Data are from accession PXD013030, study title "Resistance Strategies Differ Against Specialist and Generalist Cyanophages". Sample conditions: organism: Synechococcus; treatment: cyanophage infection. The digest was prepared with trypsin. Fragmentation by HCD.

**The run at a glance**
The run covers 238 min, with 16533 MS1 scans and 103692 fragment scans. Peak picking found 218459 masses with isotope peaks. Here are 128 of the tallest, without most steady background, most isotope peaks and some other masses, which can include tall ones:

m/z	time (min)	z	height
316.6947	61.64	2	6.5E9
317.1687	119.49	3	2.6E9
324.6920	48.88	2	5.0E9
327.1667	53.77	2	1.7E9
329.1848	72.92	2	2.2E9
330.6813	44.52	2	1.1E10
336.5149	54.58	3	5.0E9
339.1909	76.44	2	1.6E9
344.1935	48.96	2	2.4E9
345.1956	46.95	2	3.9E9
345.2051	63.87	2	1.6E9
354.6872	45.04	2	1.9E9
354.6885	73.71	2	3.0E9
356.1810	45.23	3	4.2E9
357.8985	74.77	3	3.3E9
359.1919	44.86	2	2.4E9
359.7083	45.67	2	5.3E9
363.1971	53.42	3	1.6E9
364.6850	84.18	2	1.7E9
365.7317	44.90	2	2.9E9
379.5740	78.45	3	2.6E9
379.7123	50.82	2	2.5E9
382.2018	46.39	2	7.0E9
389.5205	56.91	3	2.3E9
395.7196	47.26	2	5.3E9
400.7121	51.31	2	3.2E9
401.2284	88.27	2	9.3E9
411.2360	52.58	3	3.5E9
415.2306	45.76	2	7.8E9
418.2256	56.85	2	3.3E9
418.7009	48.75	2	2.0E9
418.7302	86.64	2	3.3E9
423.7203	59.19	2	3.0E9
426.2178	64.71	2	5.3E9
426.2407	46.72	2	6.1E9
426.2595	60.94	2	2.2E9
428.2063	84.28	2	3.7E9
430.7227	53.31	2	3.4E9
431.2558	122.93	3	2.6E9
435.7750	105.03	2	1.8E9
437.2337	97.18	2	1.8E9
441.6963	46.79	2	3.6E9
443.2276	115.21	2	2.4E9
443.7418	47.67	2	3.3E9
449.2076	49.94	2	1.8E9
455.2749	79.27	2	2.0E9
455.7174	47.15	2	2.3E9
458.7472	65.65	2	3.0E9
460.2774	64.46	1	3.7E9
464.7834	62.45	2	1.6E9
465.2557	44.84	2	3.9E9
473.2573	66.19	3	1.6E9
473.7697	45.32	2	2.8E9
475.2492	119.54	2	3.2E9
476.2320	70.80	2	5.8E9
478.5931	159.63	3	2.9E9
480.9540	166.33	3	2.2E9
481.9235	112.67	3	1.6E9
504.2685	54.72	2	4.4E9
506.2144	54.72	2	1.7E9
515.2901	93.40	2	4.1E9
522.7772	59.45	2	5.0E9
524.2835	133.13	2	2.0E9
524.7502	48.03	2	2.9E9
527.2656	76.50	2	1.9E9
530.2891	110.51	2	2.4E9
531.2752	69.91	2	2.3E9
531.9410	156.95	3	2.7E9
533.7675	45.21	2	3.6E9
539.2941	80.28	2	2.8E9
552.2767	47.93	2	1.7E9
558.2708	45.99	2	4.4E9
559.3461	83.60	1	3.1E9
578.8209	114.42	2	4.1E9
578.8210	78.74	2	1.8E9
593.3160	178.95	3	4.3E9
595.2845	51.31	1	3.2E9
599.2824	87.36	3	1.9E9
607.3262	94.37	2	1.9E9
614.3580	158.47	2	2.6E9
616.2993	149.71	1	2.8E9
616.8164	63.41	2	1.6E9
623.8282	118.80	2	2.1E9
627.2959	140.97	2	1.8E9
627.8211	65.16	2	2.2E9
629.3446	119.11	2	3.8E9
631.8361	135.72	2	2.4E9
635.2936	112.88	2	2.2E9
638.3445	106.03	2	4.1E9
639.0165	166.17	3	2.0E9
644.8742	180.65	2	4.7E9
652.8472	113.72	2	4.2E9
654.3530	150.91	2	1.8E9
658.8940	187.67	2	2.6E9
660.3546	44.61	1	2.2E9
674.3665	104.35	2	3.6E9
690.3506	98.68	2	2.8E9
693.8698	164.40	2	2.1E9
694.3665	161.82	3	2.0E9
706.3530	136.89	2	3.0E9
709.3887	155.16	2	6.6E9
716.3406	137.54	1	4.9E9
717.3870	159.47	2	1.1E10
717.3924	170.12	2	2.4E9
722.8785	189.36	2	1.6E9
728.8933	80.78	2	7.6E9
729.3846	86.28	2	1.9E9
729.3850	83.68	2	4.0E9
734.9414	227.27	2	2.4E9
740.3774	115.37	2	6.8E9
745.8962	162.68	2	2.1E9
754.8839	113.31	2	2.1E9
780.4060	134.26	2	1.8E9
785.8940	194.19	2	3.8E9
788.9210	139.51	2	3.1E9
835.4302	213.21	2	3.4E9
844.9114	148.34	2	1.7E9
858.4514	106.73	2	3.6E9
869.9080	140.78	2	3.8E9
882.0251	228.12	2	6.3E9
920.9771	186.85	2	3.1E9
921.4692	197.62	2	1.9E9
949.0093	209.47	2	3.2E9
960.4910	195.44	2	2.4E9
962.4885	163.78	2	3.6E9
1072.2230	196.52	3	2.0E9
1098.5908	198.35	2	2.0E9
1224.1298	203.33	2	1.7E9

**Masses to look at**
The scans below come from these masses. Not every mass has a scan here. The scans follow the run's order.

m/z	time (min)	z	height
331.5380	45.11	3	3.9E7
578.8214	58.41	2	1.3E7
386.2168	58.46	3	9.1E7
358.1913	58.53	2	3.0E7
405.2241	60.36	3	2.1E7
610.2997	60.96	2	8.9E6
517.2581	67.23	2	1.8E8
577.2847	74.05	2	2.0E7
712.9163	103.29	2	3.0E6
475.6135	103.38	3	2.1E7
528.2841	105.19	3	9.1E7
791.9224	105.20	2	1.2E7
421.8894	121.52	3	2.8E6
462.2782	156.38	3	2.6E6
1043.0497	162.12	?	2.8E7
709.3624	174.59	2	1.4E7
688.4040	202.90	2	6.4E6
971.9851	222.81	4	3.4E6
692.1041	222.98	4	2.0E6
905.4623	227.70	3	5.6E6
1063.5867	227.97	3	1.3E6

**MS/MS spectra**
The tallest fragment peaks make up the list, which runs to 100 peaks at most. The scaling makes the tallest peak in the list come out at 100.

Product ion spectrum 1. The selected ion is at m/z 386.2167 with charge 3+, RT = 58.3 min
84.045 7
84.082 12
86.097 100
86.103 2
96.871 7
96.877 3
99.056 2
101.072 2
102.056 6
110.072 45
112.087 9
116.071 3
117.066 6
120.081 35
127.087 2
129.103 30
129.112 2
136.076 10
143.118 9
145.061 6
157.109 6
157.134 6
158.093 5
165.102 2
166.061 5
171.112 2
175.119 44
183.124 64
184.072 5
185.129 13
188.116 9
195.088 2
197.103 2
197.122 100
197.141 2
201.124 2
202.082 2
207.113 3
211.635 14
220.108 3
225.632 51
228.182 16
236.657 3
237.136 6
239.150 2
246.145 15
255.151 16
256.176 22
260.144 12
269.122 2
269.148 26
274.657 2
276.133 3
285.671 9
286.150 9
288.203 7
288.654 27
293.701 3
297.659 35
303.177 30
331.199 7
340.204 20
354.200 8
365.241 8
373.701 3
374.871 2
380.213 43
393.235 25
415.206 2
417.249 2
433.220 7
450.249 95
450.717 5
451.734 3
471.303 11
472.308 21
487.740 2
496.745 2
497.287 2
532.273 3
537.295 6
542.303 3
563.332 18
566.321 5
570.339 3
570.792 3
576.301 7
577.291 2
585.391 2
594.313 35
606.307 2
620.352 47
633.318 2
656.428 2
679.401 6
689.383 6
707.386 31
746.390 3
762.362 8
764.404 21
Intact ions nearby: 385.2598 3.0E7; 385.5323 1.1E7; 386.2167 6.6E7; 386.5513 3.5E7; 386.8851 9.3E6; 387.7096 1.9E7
ID: RVHGSGLFQR
Match confidence: 0.99
Identified fragments: 175.119 is y_1; 303.177 is y_2; 563.332 is y_4; 620.352 is y_5; 764.404 is y_7; 256.176 is b_2; 393.235 is b_3; 197.122 is b_3^2; 225.632 is b_4^2; 537.295 is b_5; 269.148 is b_5^2; 594.313 is b_6; 297.659 is b_6^2; 707.386 is b_7; 354.200 is b_7^2; 157.109 is y_1-18; 158.093 is y_1-17; 286.150 is y_2-17; 433.220 is y_3-17; 746.390 is y_7-18; 373.701 is y_7-18^2; 239.150 is b_2-17; 188.116 is b_3-18^2; 260.144 is b_5-18^2; 576.301 is b_6-18; 288.654 is b_6-18^2; 689.383 is b_7-18; 129.112 is a_1; 228.182 is a_2; 365.241 is a_3; 679.401 is a_7; 380.213 is p-18^3; 117.066 is internal GS-28; 143.118 is internal GL-28; 145.061 is internal GS; 171.112 is internal GL; 184.072 is internal GSG-18; 195.088 is internal HG; 202.082 is internal GSG; 237.136 is internal VH; 276.133 is internal FQ; 84.045 is Q-17 immonium; 86.097 is L/I immonium; 101.072 is Q immonium; 110.072 is H immonium; 112.087 is R-17 immonium; 120.081 is F immonium

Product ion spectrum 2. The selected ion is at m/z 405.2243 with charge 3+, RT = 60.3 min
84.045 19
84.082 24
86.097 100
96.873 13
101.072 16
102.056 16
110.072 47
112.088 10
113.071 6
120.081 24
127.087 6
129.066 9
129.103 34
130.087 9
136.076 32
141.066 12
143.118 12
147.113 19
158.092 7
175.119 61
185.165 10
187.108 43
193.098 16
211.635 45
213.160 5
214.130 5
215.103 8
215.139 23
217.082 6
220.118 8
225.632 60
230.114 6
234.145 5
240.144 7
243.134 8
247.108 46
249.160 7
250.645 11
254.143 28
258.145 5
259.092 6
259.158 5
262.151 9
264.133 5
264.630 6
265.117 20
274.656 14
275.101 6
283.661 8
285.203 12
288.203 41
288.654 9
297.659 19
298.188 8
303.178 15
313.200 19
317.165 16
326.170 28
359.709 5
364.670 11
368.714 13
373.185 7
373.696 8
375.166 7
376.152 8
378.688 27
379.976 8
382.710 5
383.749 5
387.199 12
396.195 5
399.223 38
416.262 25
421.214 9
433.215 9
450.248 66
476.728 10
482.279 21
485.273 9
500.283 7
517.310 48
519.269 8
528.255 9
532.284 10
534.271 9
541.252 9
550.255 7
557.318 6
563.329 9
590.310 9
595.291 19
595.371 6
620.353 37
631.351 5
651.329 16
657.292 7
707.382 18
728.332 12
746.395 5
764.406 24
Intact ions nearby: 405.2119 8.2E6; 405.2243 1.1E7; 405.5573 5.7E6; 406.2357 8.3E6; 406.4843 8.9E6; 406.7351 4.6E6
Against scan 1, the neutral mass is about 57.02 Da heavier. Recurring here: scan 1's y_1, y_2, y_4 and y_5. Moved by the same mass, divided by the ion's charge: that scan's b_2 to 313.200, b_3^2 to 225.632, b_4^2 to 254.143, b_5^2 to 297.659, b_6 to 651.329.
ID: [Carbamidomethyl]-RVHGSGLFQR
Match confidence: 0.85
Not ruled out: another sequence or form (prob. 0.15)
Identified fragments: 175.119 is y_1; 303.178 is y_2; 563.329 is y_4; 620.353 is y_5; 707.382 is y_6; 214.130 is b_1; 313.200 is b_2; 225.632 is b_3^2; 254.143 is b_4^2; 297.659 is b_5^2; 651.329 is b_6; 326.170 is b_6^2; 382.710 is b_7^2; 158.092 is y_1-17; 433.215 is y_3-17; 373.696 is y_7-18^2; 288.654 is b_5-18^2; 317.165 is b_6-18^2; 285.203 is a_2; 399.223 is p-18^3; 258.145 is internal SGL; 84.045 is Q-17 immonium; 86.097 is L/I immonium; 101.072 is Q immonium; 110.072 is H immonium; 112.088 is R-17 immonium; 120.081 is F immonium

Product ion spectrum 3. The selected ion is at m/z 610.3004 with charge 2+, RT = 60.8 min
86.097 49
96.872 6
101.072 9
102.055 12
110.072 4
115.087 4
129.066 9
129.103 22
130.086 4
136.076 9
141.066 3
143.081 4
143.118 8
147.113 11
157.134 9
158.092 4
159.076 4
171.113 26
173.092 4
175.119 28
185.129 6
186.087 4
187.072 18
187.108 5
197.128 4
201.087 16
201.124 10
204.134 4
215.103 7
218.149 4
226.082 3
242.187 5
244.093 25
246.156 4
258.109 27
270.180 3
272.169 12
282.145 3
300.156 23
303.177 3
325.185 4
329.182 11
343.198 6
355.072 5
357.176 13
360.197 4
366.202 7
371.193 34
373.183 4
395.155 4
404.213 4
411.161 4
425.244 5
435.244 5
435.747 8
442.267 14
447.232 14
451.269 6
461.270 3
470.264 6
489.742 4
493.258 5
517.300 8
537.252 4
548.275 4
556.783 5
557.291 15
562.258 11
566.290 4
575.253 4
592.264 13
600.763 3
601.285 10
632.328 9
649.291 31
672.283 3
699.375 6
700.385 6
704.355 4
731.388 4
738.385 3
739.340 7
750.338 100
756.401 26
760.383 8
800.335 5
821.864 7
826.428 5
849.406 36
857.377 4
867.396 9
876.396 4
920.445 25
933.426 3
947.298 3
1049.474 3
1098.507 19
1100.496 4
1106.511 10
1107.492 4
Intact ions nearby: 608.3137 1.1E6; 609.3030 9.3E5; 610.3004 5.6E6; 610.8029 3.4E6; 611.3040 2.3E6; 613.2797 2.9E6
ID: LGEAVTSDSANR
Match confidence: 0.99
Identified fragments: 175.119 is y_1; 360.197 is y_3; 447.232 is y_4; 562.258 is y_5; 649.291 is y_6; 750.338 is y_7; 849.406 is y_8; 920.445 is y_9; 1106.511 is y_11; 171.113 is b_2; 300.156 is b_3; 371.193 is b_4; 470.264 is b_5; 158.092 is y_1-17; 282.145 is b_3-18; 143.118 is a_2; 343.198 is a_4; 442.267 is a_5; 141.066 is internal SA-18; 159.076 is internal SA; 173.092 is internal EA-28; 186.087 is internal AN; 187.072 is internal GE; 201.087 is internal EA; 201.124 is internal VT; 258.109 is internal GEA; 357.176 is internal GEAV; 86.097 is L/I immonium; 102.055 is E immonium

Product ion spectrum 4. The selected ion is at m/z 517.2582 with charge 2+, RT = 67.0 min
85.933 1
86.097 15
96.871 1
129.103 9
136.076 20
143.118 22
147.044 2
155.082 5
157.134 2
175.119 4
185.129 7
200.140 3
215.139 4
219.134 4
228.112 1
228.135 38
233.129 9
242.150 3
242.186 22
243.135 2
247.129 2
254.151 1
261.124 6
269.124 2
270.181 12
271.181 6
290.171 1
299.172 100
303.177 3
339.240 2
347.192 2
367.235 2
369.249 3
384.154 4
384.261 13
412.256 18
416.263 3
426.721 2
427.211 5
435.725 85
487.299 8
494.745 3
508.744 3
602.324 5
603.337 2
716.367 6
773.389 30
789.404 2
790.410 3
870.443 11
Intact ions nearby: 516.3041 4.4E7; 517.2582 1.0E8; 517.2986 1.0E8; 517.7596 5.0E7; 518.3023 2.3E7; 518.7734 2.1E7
ID: YPGNDAIQR
Match confidence: 0.99
Identified fragments: 175.119 is y_1; 303.177 is y_2; 416.263 is y_3; 487.299 is y_4; 602.324 is y_5; 716.367 is y_6; 773.389 is y_7; 870.443 is y_8; 435.725 is y_8^2; 261.124 is b_2; 426.721 is y_8-18^2; 427.211 is y_8-17^2; 233.129 is a_2; 508.744 is p-17^2; 155.082 is internal PG; 157.134 is internal AI-28; 185.129 is internal AI; 242.150 is internal IQ; 269.124 is internal PGN; 384.154 is internal PGND; 86.097 is L/I immonium; 136.076 is Y immonium

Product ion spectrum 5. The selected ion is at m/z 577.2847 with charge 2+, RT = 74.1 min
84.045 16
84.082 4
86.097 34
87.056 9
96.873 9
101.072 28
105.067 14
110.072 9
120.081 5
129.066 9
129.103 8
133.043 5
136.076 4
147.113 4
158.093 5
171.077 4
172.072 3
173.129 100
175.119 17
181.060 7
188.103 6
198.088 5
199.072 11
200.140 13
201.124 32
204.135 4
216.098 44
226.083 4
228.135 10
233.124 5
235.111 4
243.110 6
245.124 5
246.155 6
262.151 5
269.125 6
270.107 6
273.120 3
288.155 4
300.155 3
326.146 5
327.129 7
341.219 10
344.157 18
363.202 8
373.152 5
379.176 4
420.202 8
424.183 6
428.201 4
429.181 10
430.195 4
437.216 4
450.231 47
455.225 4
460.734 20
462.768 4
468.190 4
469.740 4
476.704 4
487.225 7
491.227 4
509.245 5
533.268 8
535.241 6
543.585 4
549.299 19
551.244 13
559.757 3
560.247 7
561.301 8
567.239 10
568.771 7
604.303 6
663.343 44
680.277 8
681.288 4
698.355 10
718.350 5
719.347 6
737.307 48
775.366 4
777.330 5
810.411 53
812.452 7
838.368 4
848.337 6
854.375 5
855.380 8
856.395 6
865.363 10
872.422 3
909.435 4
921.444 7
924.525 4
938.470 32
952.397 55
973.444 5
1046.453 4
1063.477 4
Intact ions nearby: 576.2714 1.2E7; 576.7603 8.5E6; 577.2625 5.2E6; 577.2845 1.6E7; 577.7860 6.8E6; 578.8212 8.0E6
ID: TNQFNVSTSR
Match confidence: 0.99
Identified fragments: 175.119 is y_1; 262.151 is y_2; 363.202 is y_3; 450.231 is y_4; 549.299 is y_5; 663.343 is y_6; 810.411 is y_7; 938.470 is y_8; 469.740 is y_8^2; 216.098 is b_2; 344.157 is b_3; 491.227 is b_4; 158.093 is y_1-17; 245.124 is y_2-17; 921.444 is y_8-17; 460.734 is y_8-18^2; 198.088 is b_2-18; 199.072 is b_2-17; 326.146 is b_3-18; 327.129 is b_3-17; 188.103 is a_2; 568.771 is p-17^2; 288.155 is internal VST; 84.045 is Q-17 immonium; 87.056 is N immonium; 101.072 is Q immonium; 120.081 is F immonium
Probably mixed in: QYHPDVNPGNASAEAR, charge 3, m/z 575.94; its peaks: 246.155 is y_2; 533.268 is y_5; 604.303 is y_6; 718.350 is y_7; 775.366 is y_8; 854.375 is b_7; 872.422 is y_9

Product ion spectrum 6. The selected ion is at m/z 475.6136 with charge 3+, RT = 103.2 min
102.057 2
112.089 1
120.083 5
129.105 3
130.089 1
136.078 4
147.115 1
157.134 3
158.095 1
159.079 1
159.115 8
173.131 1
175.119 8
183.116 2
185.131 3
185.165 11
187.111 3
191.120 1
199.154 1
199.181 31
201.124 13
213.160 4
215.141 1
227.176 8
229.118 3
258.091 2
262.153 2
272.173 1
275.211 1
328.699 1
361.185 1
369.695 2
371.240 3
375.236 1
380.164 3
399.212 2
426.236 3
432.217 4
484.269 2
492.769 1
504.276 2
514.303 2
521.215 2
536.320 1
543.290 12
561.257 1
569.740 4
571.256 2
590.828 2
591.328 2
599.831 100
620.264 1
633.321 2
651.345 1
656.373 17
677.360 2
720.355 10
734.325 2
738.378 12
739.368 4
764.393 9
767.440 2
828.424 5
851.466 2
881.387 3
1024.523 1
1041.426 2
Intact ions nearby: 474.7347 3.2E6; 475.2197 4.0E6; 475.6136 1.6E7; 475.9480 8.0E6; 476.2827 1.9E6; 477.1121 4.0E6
ID: LILTRPAVEAGER
Match confidence: 0.99
Identified fragments: 175.119 is y_1; 361.185 is y_3; 432.217 is y_4; 561.257 is y_5; 828.424 is y_8; 492.769 is y_9^2; 543.290 is y_10^2; 599.831 is y_11^2; 656.373 is y_12^2; 227.176 is b_2; 158.095 is y_1-17; 590.828 is y_11-18^2; 199.181 is a_2; 201.124 is internal VE-28; 215.141 is internal LT; 229.118 is internal VE; 371.240 is internal LTR; 591.328 is y_11-18^2 iso1

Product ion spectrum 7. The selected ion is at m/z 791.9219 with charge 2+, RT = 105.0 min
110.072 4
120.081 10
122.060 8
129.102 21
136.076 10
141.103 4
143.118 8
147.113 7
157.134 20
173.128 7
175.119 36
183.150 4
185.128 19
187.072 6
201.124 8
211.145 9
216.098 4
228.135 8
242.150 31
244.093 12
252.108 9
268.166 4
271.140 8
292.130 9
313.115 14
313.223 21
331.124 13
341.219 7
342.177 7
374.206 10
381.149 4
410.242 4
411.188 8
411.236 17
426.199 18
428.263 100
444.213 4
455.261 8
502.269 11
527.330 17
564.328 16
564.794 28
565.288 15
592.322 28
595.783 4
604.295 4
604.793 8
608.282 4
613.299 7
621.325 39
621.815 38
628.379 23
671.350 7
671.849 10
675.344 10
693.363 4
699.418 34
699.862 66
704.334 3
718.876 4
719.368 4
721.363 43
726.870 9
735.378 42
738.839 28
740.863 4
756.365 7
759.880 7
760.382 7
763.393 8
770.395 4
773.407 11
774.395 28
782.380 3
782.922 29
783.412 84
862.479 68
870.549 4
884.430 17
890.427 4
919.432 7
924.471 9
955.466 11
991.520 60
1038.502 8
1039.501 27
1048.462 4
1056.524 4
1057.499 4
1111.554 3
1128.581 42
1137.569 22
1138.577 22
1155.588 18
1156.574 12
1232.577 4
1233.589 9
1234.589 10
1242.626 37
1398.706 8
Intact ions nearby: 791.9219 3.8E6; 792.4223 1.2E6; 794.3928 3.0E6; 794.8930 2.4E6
ID: IAGVNHEYATVPGVR
Match confidence: 0.99
Identified fragments: 175.119 is y_1; 428.263 is y_4; 527.330 is y_5; 628.379 is y_6; 699.418 is y_7; 862.479 is y_8; 991.520 is y_9; 1128.581 is y_10; 564.794 is y_10^2; 1242.626 is y_11; 621.815 is y_11^2; 671.350 is y_12^2; 1398.706 is y_13; 699.862 is y_13^2; 735.378 is y_14^2; 185.128 is b_2; 242.150 is b_3; 341.219 is b_4; 455.261 is b_5; 592.322 is b_6; 721.363 is b_7; 884.430 is b_8; 955.466 is b_9; 1155.588 is b_11; 411.236 is y_4-17; 1111.554 is y_10-17; 613.299 is y_11-17^2; 726.870 is y_14-17^2; 704.334 is b_7-17; 1038.502 is b_10-18; 1137.569 is b_11-18; 157.134 is a_2; 313.223 is a_4; 564.328 is a_6; 782.922 is p-18^2; 783.412 is p-17^2; 173.128 is internal TV-28; 201.124 is internal TV; 228.135 is internal AGV; 252.108 is internal NH; 271.140 is internal GVN; 342.177 is internal AGVN; 381.149 is internal NHE; 110.072 is H immonium; 136.076 is Y immonium; 671.849 is y_12^2 iso1; 1138.577 is b_11-18 iso1

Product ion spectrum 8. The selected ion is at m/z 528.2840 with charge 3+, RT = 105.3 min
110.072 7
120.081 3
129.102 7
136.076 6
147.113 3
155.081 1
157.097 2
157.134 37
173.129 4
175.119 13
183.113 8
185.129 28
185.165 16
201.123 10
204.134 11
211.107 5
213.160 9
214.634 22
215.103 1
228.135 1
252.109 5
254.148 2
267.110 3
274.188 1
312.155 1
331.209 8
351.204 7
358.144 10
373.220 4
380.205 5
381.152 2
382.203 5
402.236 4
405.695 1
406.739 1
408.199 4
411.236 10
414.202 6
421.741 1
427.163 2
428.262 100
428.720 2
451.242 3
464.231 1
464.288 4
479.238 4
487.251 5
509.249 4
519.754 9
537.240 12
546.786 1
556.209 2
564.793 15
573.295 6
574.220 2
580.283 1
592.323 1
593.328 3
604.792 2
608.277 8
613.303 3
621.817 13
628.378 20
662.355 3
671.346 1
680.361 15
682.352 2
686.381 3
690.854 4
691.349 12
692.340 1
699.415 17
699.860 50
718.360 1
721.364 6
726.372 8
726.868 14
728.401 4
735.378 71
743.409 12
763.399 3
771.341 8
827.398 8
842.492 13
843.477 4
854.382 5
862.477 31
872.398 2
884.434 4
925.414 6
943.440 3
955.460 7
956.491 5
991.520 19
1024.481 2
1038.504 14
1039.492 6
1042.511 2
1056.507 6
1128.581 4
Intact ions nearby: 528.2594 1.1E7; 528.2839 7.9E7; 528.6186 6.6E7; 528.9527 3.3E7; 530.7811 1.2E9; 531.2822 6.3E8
Same neutral mass as scan 7, in a different charge state and at about the same time. Recurring here: that scan's y_8, y_9, y_10, y_10^2, y_11^2, y_12^2, y_13^2 and y_14^2.
ID: IAGVNHEYATVPGVR
Match confidence: 0.99
Identified fragments: 175.119 is y_1; 274.188 is y_2; 331.209 is y_3; 428.262 is y_4; 214.634 is y_4^2; 628.378 is y_6; 699.415 is y_7; 862.477 is y_8; 991.520 is y_9; 1128.581 is y_10; 564.793 is y_10^2; 621.817 is y_11^2; 671.346 is y_12^2; 699.860 is y_13^2; 735.378 is y_14^2; 185.129 is b_2; 592.323 is b_6; 721.364 is b_7; 884.434 is b_8; 955.460 is b_9; 1056.507 is b_10; 411.236 is y_4-17; 613.303 is y_11-17^2; 690.854 is y_13-18^2; 691.349 is y_13-17^2; 726.372 is y_14-18^2; 726.868 is y_14-17^2; 1038.504 is b_10-18; 1039.492 is b_10-17; 519.754 is b_10-18^2; 157.134 is a_2; 129.102 is internal GV-28; 155.081 is internal PG; 157.097 is internal GV; 173.129 is internal TV-28; 183.113 is internal TV-18; 201.123 is internal TV; 228.135 is internal AGV; 252.109 is internal NH; 254.148 is internal VPG; 267.110 is internal HE; 381.152 is internal NHE; 408.199 is internal GVNH; 110.072 is H immonium; 136.076 is Y immonium

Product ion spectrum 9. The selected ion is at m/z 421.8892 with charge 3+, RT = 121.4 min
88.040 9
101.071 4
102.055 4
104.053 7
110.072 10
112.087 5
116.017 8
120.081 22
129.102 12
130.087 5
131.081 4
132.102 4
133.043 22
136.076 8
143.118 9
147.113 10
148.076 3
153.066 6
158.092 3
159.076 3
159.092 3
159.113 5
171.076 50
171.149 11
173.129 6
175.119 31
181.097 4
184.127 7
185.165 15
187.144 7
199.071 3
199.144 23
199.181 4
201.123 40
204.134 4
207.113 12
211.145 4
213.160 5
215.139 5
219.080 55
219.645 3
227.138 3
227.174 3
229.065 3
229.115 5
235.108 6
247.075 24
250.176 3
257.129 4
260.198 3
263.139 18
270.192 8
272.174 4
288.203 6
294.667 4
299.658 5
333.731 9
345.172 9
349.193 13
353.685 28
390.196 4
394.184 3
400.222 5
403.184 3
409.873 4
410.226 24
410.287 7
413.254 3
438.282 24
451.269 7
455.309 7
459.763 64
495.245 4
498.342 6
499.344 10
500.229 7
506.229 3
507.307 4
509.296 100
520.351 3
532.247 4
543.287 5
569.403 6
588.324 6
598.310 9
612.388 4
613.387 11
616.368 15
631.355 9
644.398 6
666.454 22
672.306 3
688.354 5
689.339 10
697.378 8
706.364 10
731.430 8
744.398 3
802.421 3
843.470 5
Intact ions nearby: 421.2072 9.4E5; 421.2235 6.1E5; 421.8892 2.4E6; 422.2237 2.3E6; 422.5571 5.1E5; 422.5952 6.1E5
ID: DMVVLPYRDR
Match confidence: 0.99
Identified fragments: 175.119 is y_1; 706.364 is y_5; 353.685 is y_5^2; 410.226 is y_6^2; 459.763 is y_7^2; 509.296 is y_8^2; 247.075 is b_2; 158.092 is y_1-17; 688.354 is y_5-18; 689.339 is y_5-17; 345.172 is y_5-17^2; 802.421 is y_6-17; 229.065 is b_2-18; 88.040 is a_1; 219.080 is a_2; 104.053 is M immonium; 112.087 is R-17 immonium; 136.076 is Y immonium

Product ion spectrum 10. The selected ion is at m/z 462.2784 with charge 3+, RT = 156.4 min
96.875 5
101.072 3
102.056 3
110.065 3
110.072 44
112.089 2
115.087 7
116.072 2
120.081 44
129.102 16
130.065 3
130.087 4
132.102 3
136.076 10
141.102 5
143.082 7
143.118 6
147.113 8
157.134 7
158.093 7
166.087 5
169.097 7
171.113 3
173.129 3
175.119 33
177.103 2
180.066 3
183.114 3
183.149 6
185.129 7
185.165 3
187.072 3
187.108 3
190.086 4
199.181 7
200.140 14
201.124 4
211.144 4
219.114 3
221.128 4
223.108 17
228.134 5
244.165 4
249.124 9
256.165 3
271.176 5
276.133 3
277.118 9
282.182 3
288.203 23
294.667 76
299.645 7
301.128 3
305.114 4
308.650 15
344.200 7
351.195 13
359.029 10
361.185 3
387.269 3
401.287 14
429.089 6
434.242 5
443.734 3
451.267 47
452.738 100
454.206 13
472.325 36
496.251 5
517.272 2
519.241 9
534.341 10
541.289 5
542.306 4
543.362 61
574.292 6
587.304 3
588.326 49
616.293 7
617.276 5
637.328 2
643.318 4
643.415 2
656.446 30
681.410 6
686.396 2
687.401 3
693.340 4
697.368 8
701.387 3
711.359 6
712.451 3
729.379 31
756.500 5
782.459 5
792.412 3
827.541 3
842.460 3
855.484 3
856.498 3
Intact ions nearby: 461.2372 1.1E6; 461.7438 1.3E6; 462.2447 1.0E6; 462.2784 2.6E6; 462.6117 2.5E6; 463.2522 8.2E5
ID: TSKDSPIIAALIR
Match confidence: 0.99
Identified fragments: 175.119 is y_1; 288.203 is y_2; 401.287 is y_3; 472.325 is y_4; 543.362 is y_5; 656.446 is y_6; 519.241 is b_5; 616.293 is b_6; 308.650 is b_6^2; 729.379 is b_7; 842.460 is b_8; 158.093 is y_1-17; 271.176 is y_2-17; 299.645 is b_6-18^2; 701.387 is a_7; 256.165 is internal IAA; 112.089 is R-17 immonium

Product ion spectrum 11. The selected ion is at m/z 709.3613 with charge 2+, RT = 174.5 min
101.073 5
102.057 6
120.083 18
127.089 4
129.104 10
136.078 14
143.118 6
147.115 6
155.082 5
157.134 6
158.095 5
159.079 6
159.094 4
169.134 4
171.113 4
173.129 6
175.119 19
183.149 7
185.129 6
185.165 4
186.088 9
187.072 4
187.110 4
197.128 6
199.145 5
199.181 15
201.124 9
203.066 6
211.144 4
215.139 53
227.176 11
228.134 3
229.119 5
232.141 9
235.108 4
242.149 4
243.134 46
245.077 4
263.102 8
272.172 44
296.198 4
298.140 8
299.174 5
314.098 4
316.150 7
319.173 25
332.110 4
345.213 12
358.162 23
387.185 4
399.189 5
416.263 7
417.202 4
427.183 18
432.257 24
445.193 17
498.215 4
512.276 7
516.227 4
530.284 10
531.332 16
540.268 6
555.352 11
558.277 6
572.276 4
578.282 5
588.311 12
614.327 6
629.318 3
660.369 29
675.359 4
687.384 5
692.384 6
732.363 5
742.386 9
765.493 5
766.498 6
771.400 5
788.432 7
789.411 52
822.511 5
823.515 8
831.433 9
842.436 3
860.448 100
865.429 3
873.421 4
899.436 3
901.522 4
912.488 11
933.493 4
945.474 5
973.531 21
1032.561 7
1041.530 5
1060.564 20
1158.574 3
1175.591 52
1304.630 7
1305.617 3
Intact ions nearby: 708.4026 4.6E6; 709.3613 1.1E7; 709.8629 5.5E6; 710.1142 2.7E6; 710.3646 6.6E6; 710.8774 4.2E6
ID: LEDSLAEEVLSGR
Match confidence: 0.99
Identified fragments: 175.119 is y_1; 232.141 is y_2; 319.173 is y_3; 432.257 is y_4; 660.369 is y_6; 789.411 is y_7; 860.448 is y_8; 973.531 is y_9; 1060.564 is y_10; 1175.591 is y_11; 1304.630 is y_12; 243.134 is b_2; 358.162 is b_3; 445.193 is b_4; 558.277 is b_5; 629.318 is b_6; 158.095 is y_1-17; 771.400 is y_7-18; 842.436 is y_8-18; 1158.574 is y_11-17; 427.183 is b_4-18; 540.268 is b_5-18; 215.139 is a_2; 530.284 is a_5; 157.134 is internal LA-28; 173.129 is internal SL-28; 185.129 is internal LA; 201.124 is internal SL; 203.066 is internal DS; 229.119 is internal EV; 245.077 is internal ED; 298.140 is internal DSL-18; 314.098 is internal EDS-18; 316.150 is internal DSL; 332.110 is internal EDS; 387.185 is internal DSLA

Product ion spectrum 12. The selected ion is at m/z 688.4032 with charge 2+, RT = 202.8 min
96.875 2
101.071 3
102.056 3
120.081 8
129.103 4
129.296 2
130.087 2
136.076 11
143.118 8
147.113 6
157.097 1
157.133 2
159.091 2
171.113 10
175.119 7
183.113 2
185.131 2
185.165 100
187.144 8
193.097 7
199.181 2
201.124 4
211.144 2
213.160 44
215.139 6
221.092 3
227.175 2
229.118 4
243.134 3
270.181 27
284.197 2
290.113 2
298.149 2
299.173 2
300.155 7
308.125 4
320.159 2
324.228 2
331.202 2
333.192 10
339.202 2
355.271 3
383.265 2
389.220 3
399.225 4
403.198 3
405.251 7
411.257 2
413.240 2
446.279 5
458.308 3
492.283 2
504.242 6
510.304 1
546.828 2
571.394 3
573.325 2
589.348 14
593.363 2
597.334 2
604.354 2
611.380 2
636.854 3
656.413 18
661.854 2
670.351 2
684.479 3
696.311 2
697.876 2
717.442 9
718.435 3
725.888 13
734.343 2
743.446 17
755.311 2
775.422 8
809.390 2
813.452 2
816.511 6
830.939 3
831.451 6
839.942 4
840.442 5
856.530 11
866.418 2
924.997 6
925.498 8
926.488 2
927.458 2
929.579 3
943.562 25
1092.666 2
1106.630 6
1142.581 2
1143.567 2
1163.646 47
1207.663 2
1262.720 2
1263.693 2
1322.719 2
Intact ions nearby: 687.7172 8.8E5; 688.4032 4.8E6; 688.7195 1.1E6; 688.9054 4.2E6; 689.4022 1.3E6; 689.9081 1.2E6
ID: LVGYSLSPLLWK
Match confidence: 0.99
Identified fragments: 147.113 is y_1; 333.192 is y_2; 446.279 is y_3; 656.413 is y_5; 743.446 is y_6; 856.530 is y_7; 943.562 is y_8; 1106.630 is y_9; 1163.646 is y_10; 1262.720 is y_11; 213.160 is b_2; 270.181 is b_3; 129.103 is y_1-18; 130.087 is y_1-17; 573.325 is y_10-18^2; 185.165 is a_2; 157.097 is internal VG; 183.113 is internal SL-18; 193.097 is internal GY-28; 199.181 is internal LL-28; 201.124 is internal SL; 211.144 is internal PL; 221.092 is internal GY; 227.175 is internal LL; 290.113 is internal GYS-18; 308.125 is internal GYS; 320.159 is internal VGY; 324.228 is internal PLL; 510.304 is internal PLLW; 136.076 is Y immonium; 159.091 is W immonium
Probably mixed in: VLGLEVGADDYLVKPFGLR, charge 3, m/z 687.72; its peaks: 175.119 is y_1; 383.265 is b_4; 589.348 is y_5; 611.380 is b_6; 717.442 is y_6; 816.511 is y_7; 1322.719 is y_11

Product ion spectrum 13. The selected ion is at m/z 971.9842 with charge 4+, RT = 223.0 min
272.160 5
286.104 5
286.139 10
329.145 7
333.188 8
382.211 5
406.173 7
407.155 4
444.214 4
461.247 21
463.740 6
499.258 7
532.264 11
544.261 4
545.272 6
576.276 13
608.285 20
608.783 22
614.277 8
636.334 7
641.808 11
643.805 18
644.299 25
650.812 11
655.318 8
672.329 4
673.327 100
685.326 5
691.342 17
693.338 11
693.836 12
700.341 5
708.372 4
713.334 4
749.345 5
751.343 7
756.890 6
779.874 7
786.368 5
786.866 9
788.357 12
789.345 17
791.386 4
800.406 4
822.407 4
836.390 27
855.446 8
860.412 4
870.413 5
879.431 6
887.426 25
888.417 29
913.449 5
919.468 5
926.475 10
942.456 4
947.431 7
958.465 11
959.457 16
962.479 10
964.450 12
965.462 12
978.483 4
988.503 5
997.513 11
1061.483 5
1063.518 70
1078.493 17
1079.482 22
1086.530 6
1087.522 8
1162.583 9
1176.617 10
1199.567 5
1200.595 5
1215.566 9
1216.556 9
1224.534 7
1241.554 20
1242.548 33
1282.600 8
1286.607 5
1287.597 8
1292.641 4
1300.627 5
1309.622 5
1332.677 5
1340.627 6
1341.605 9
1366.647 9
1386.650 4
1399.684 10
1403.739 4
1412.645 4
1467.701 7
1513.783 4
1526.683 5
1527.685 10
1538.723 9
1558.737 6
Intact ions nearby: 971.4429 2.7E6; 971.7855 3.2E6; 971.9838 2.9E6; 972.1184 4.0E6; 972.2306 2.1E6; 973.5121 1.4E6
ID: HLSLAEGFAASDTVLSSSSLVSSVATGM[Oxidation]VPSGWSATTTR isolated at M+1
Match confidence: 0.99
Identified fragments: 636.334 is y_6; 822.407 is y_7; 879.431 is y_8; 1063.518 is y_10; 532.264 is y_10^2; 1162.583 is y_11; 1309.622 is y_12; 655.318 is y_12^2; 1366.647 is y_13; 1467.701 is y_14; 1538.723 is y_15; 1292.641 is y_26^2; 708.372 is b_7; 855.446 is b_8; 926.475 is b_9; 463.740 is b_9^2; 997.513 is b_10; 499.258 is b_10^2; 1199.567 is b_12; 1300.627 is b_13; 650.812 is b_13^2; 1399.684 is b_14; 700.341 is b_14^2; 756.890 is b_15^2; 800.406 is b_16^2; 887.426 is b_18^2; 1282.600 is b_13-18; 641.808 is b_13-18^2; 691.342 is b_14-18^2; 791.386 is b_16-18^2; 978.483 is b_20-18^2; 272.160 is internal SLA

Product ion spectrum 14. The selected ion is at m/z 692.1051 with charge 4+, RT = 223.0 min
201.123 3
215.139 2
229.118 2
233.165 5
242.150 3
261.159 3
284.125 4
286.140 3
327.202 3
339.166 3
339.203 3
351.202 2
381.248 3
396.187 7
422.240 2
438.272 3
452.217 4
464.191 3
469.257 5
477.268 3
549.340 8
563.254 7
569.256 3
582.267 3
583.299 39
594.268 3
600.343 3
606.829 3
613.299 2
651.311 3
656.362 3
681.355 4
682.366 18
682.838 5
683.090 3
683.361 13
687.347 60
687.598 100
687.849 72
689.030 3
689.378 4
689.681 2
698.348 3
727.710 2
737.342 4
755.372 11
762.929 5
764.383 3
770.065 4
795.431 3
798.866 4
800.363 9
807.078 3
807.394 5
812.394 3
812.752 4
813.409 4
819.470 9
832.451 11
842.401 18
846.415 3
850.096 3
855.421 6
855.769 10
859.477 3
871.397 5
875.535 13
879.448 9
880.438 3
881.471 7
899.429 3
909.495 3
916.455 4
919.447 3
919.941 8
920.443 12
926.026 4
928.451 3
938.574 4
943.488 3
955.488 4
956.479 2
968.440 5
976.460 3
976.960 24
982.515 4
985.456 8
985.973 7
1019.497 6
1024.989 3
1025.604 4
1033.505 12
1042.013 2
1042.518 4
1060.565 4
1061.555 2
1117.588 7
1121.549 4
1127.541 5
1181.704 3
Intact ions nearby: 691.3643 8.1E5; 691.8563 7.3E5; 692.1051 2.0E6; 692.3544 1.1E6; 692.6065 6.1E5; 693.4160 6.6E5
ID: QAEQQDRFPERVELENLVNFFR isolated at M+1
Match confidence: 0.99
Identified fragments: 469.257 is y_3; 583.299 is y_4; 682.366 is y_5; 909.495 is y_7; 881.471 is y_14^2; 689.030 is y_16^3; 770.065 is y_18^3; 812.752 is y_19^3; 855.769 is y_20^3; 879.448 is y_21^3; 807.394 is b_13^2; 928.451 is b_15^2; 1042.013 is b_17^2; 798.866 is b_13-17^2; 855.421 is b_14-17^2; 919.447 is b_15-18^2; 919.941 is b_15-17^2; 976.460 is b_16-18^2; 976.960 is b_16-17^2; 1033.505 is b_17-17^2; 687.347 is p-18^4; 687.598 is p-17^4; 201.123 is internal VE-28; 229.118 is internal VE; 327.202 is internal NLV; 687.849 is p-17^4 iso1; 920.443 is b_15-17^2 iso1; 1042.518 is b_17^2 iso1

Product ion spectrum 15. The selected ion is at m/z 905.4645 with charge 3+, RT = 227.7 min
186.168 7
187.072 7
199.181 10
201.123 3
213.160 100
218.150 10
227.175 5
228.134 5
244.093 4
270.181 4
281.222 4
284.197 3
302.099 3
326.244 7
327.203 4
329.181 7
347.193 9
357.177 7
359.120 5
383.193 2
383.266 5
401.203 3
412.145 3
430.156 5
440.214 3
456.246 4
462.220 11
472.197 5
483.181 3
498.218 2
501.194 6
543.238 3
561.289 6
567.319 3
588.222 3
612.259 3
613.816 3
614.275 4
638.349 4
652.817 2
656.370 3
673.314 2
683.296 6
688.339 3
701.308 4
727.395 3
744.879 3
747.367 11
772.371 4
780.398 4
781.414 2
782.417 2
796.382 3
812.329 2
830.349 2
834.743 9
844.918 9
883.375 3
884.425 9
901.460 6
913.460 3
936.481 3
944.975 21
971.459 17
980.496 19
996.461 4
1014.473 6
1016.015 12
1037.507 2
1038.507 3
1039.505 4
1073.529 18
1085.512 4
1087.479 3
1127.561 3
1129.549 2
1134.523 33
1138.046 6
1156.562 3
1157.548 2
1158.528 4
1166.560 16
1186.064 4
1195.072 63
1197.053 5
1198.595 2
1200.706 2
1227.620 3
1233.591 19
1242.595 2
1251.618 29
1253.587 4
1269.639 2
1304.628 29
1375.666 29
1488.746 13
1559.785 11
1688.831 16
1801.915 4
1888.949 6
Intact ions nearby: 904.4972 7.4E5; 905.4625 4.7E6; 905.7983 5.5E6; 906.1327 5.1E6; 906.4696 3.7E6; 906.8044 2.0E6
ID: VLIGGEDAASIEALAAVYSHWVDEAK
Match confidence: 0.99
Identified fragments: 218.150 is y_2; 347.193 is y_3; 462.220 is y_4; 561.289 is y_5; 747.367 is y_6; 884.425 is y_7; 971.459 is y_8; 1134.523 is y_9; 1233.591 is y_10; 1304.628 is y_11; 652.817 is y_11^2; 1375.666 is y_12; 688.339 is y_12^2; 1488.746 is y_13; 744.879 is y_13^2; 1559.785 is y_14; 780.398 is y_14^2; 1688.831 is y_15; 844.918 is y_15^2; 1801.915 is y_16; 901.460 is y_16^2; 1888.949 is y_17; 944.975 is y_17^2; 980.496 is y_18^2; 1016.015 is y_19^2; 1073.529 is y_20^2; 1138.046 is y_21^2; 1166.560 is y_22^2; 1195.072 is y_23^2; 1251.618 is y_24^2; 834.743 is y_24^3; 213.160 is b_2; 326.244 is b_3; 383.266 is b_4; 913.460 is b_10; 201.123 is y_2-17; 329.181 is y_3-18; 1157.548 is y_22-18^2; 1186.064 is y_23-18^2; 187.072 is internal GE; 199.181 is internal LI-28; 227.175 is internal LI; 228.134 is internal IGG; 244.093 is internal GGE; 284.197 is internal LIG; 302.099 is internal GED; 327.203 is internal ALAA; 357.177 is internal IGGE; 359.120 is internal GGED; 401.203 is internal ASIE

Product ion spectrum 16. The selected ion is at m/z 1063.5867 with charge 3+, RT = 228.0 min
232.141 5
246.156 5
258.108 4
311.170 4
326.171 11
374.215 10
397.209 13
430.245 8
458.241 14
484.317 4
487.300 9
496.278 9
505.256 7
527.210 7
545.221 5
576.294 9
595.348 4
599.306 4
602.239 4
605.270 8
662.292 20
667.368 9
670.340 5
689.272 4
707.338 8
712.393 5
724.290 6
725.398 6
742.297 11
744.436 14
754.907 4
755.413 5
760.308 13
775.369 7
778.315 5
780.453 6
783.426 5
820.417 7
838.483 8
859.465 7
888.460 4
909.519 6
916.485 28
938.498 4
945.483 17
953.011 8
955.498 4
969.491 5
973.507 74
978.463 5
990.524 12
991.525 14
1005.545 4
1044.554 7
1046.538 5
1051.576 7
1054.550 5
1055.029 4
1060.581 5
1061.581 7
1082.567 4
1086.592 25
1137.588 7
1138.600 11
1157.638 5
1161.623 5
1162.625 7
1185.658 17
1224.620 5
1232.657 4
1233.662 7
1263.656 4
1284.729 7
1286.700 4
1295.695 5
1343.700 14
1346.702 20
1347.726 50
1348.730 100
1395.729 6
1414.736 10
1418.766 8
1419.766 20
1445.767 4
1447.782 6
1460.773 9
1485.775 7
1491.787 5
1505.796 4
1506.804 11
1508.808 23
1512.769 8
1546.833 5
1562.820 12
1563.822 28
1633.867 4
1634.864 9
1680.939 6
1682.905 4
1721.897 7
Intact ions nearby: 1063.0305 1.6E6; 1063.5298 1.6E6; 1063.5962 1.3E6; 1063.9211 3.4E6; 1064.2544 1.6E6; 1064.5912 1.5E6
ID: VNPFPGLLATQEQLPDLAVVLGGDGTVLGAAR
Match confidence: 0.99
Identified fragments: 246.156 is y_2; 374.215 is y_4; 487.300 is y_5; 744.436 is y_8; 859.465 is y_9; 916.485 is y_10; 973.507 is y_11; 1086.592 is y_12; 1185.658 is y_13; 1284.729 is y_14; 1680.939 is y_18; 311.170 is b_3; 458.241 is b_4; 725.398 is b_7; 838.483 is b_8; 909.519 is b_9; 1395.729 is b_13; 1508.808 is b_14; 955.498 is y_11-18; 1491.787 is b_14-17; 430.245 is a_4; 326.171 is internal LPD; 397.209 is internal PDLA; 496.278 is internal PDLAV; 595.348 is internal PDLAVV

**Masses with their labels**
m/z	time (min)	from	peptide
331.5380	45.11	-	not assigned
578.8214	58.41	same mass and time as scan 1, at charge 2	RVHGSGLFQR
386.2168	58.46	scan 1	RVHGSGLFQR
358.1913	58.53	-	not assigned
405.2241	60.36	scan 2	[Carbamidomethyl]-RVHGSGLFQR
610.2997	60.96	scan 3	LGEAVTSDSANR
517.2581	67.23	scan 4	YPGNDAIQR
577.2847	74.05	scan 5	TNQFNVSTSR
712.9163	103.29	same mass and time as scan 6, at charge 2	LILTRPAVEAGER
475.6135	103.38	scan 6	LILTRPAVEAGER
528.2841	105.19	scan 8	IAGVNHEYATVPGVR
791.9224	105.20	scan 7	IAGVNHEYATVPGVR
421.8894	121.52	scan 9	DMVVLPYRDR
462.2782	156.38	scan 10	TSKDSPIIAALIR
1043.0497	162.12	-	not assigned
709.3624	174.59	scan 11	LEDSLAEEVLSGR
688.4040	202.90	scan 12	LVGYSLSPLLWK
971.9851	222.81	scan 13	HLSLAEGFAASDTVLSSSSLVSSVATGM[Oxidation]VPSGWSATTTR isolated at M+1
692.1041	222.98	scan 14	QAEQQDRFPERVELENLVNFFR isolated at M+1
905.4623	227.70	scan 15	VLIGGEDAASIEALAAVYSHWVDEAK
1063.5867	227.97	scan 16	VNPFPGLLATQEQLPDLAVVLGGDGTVLGAAR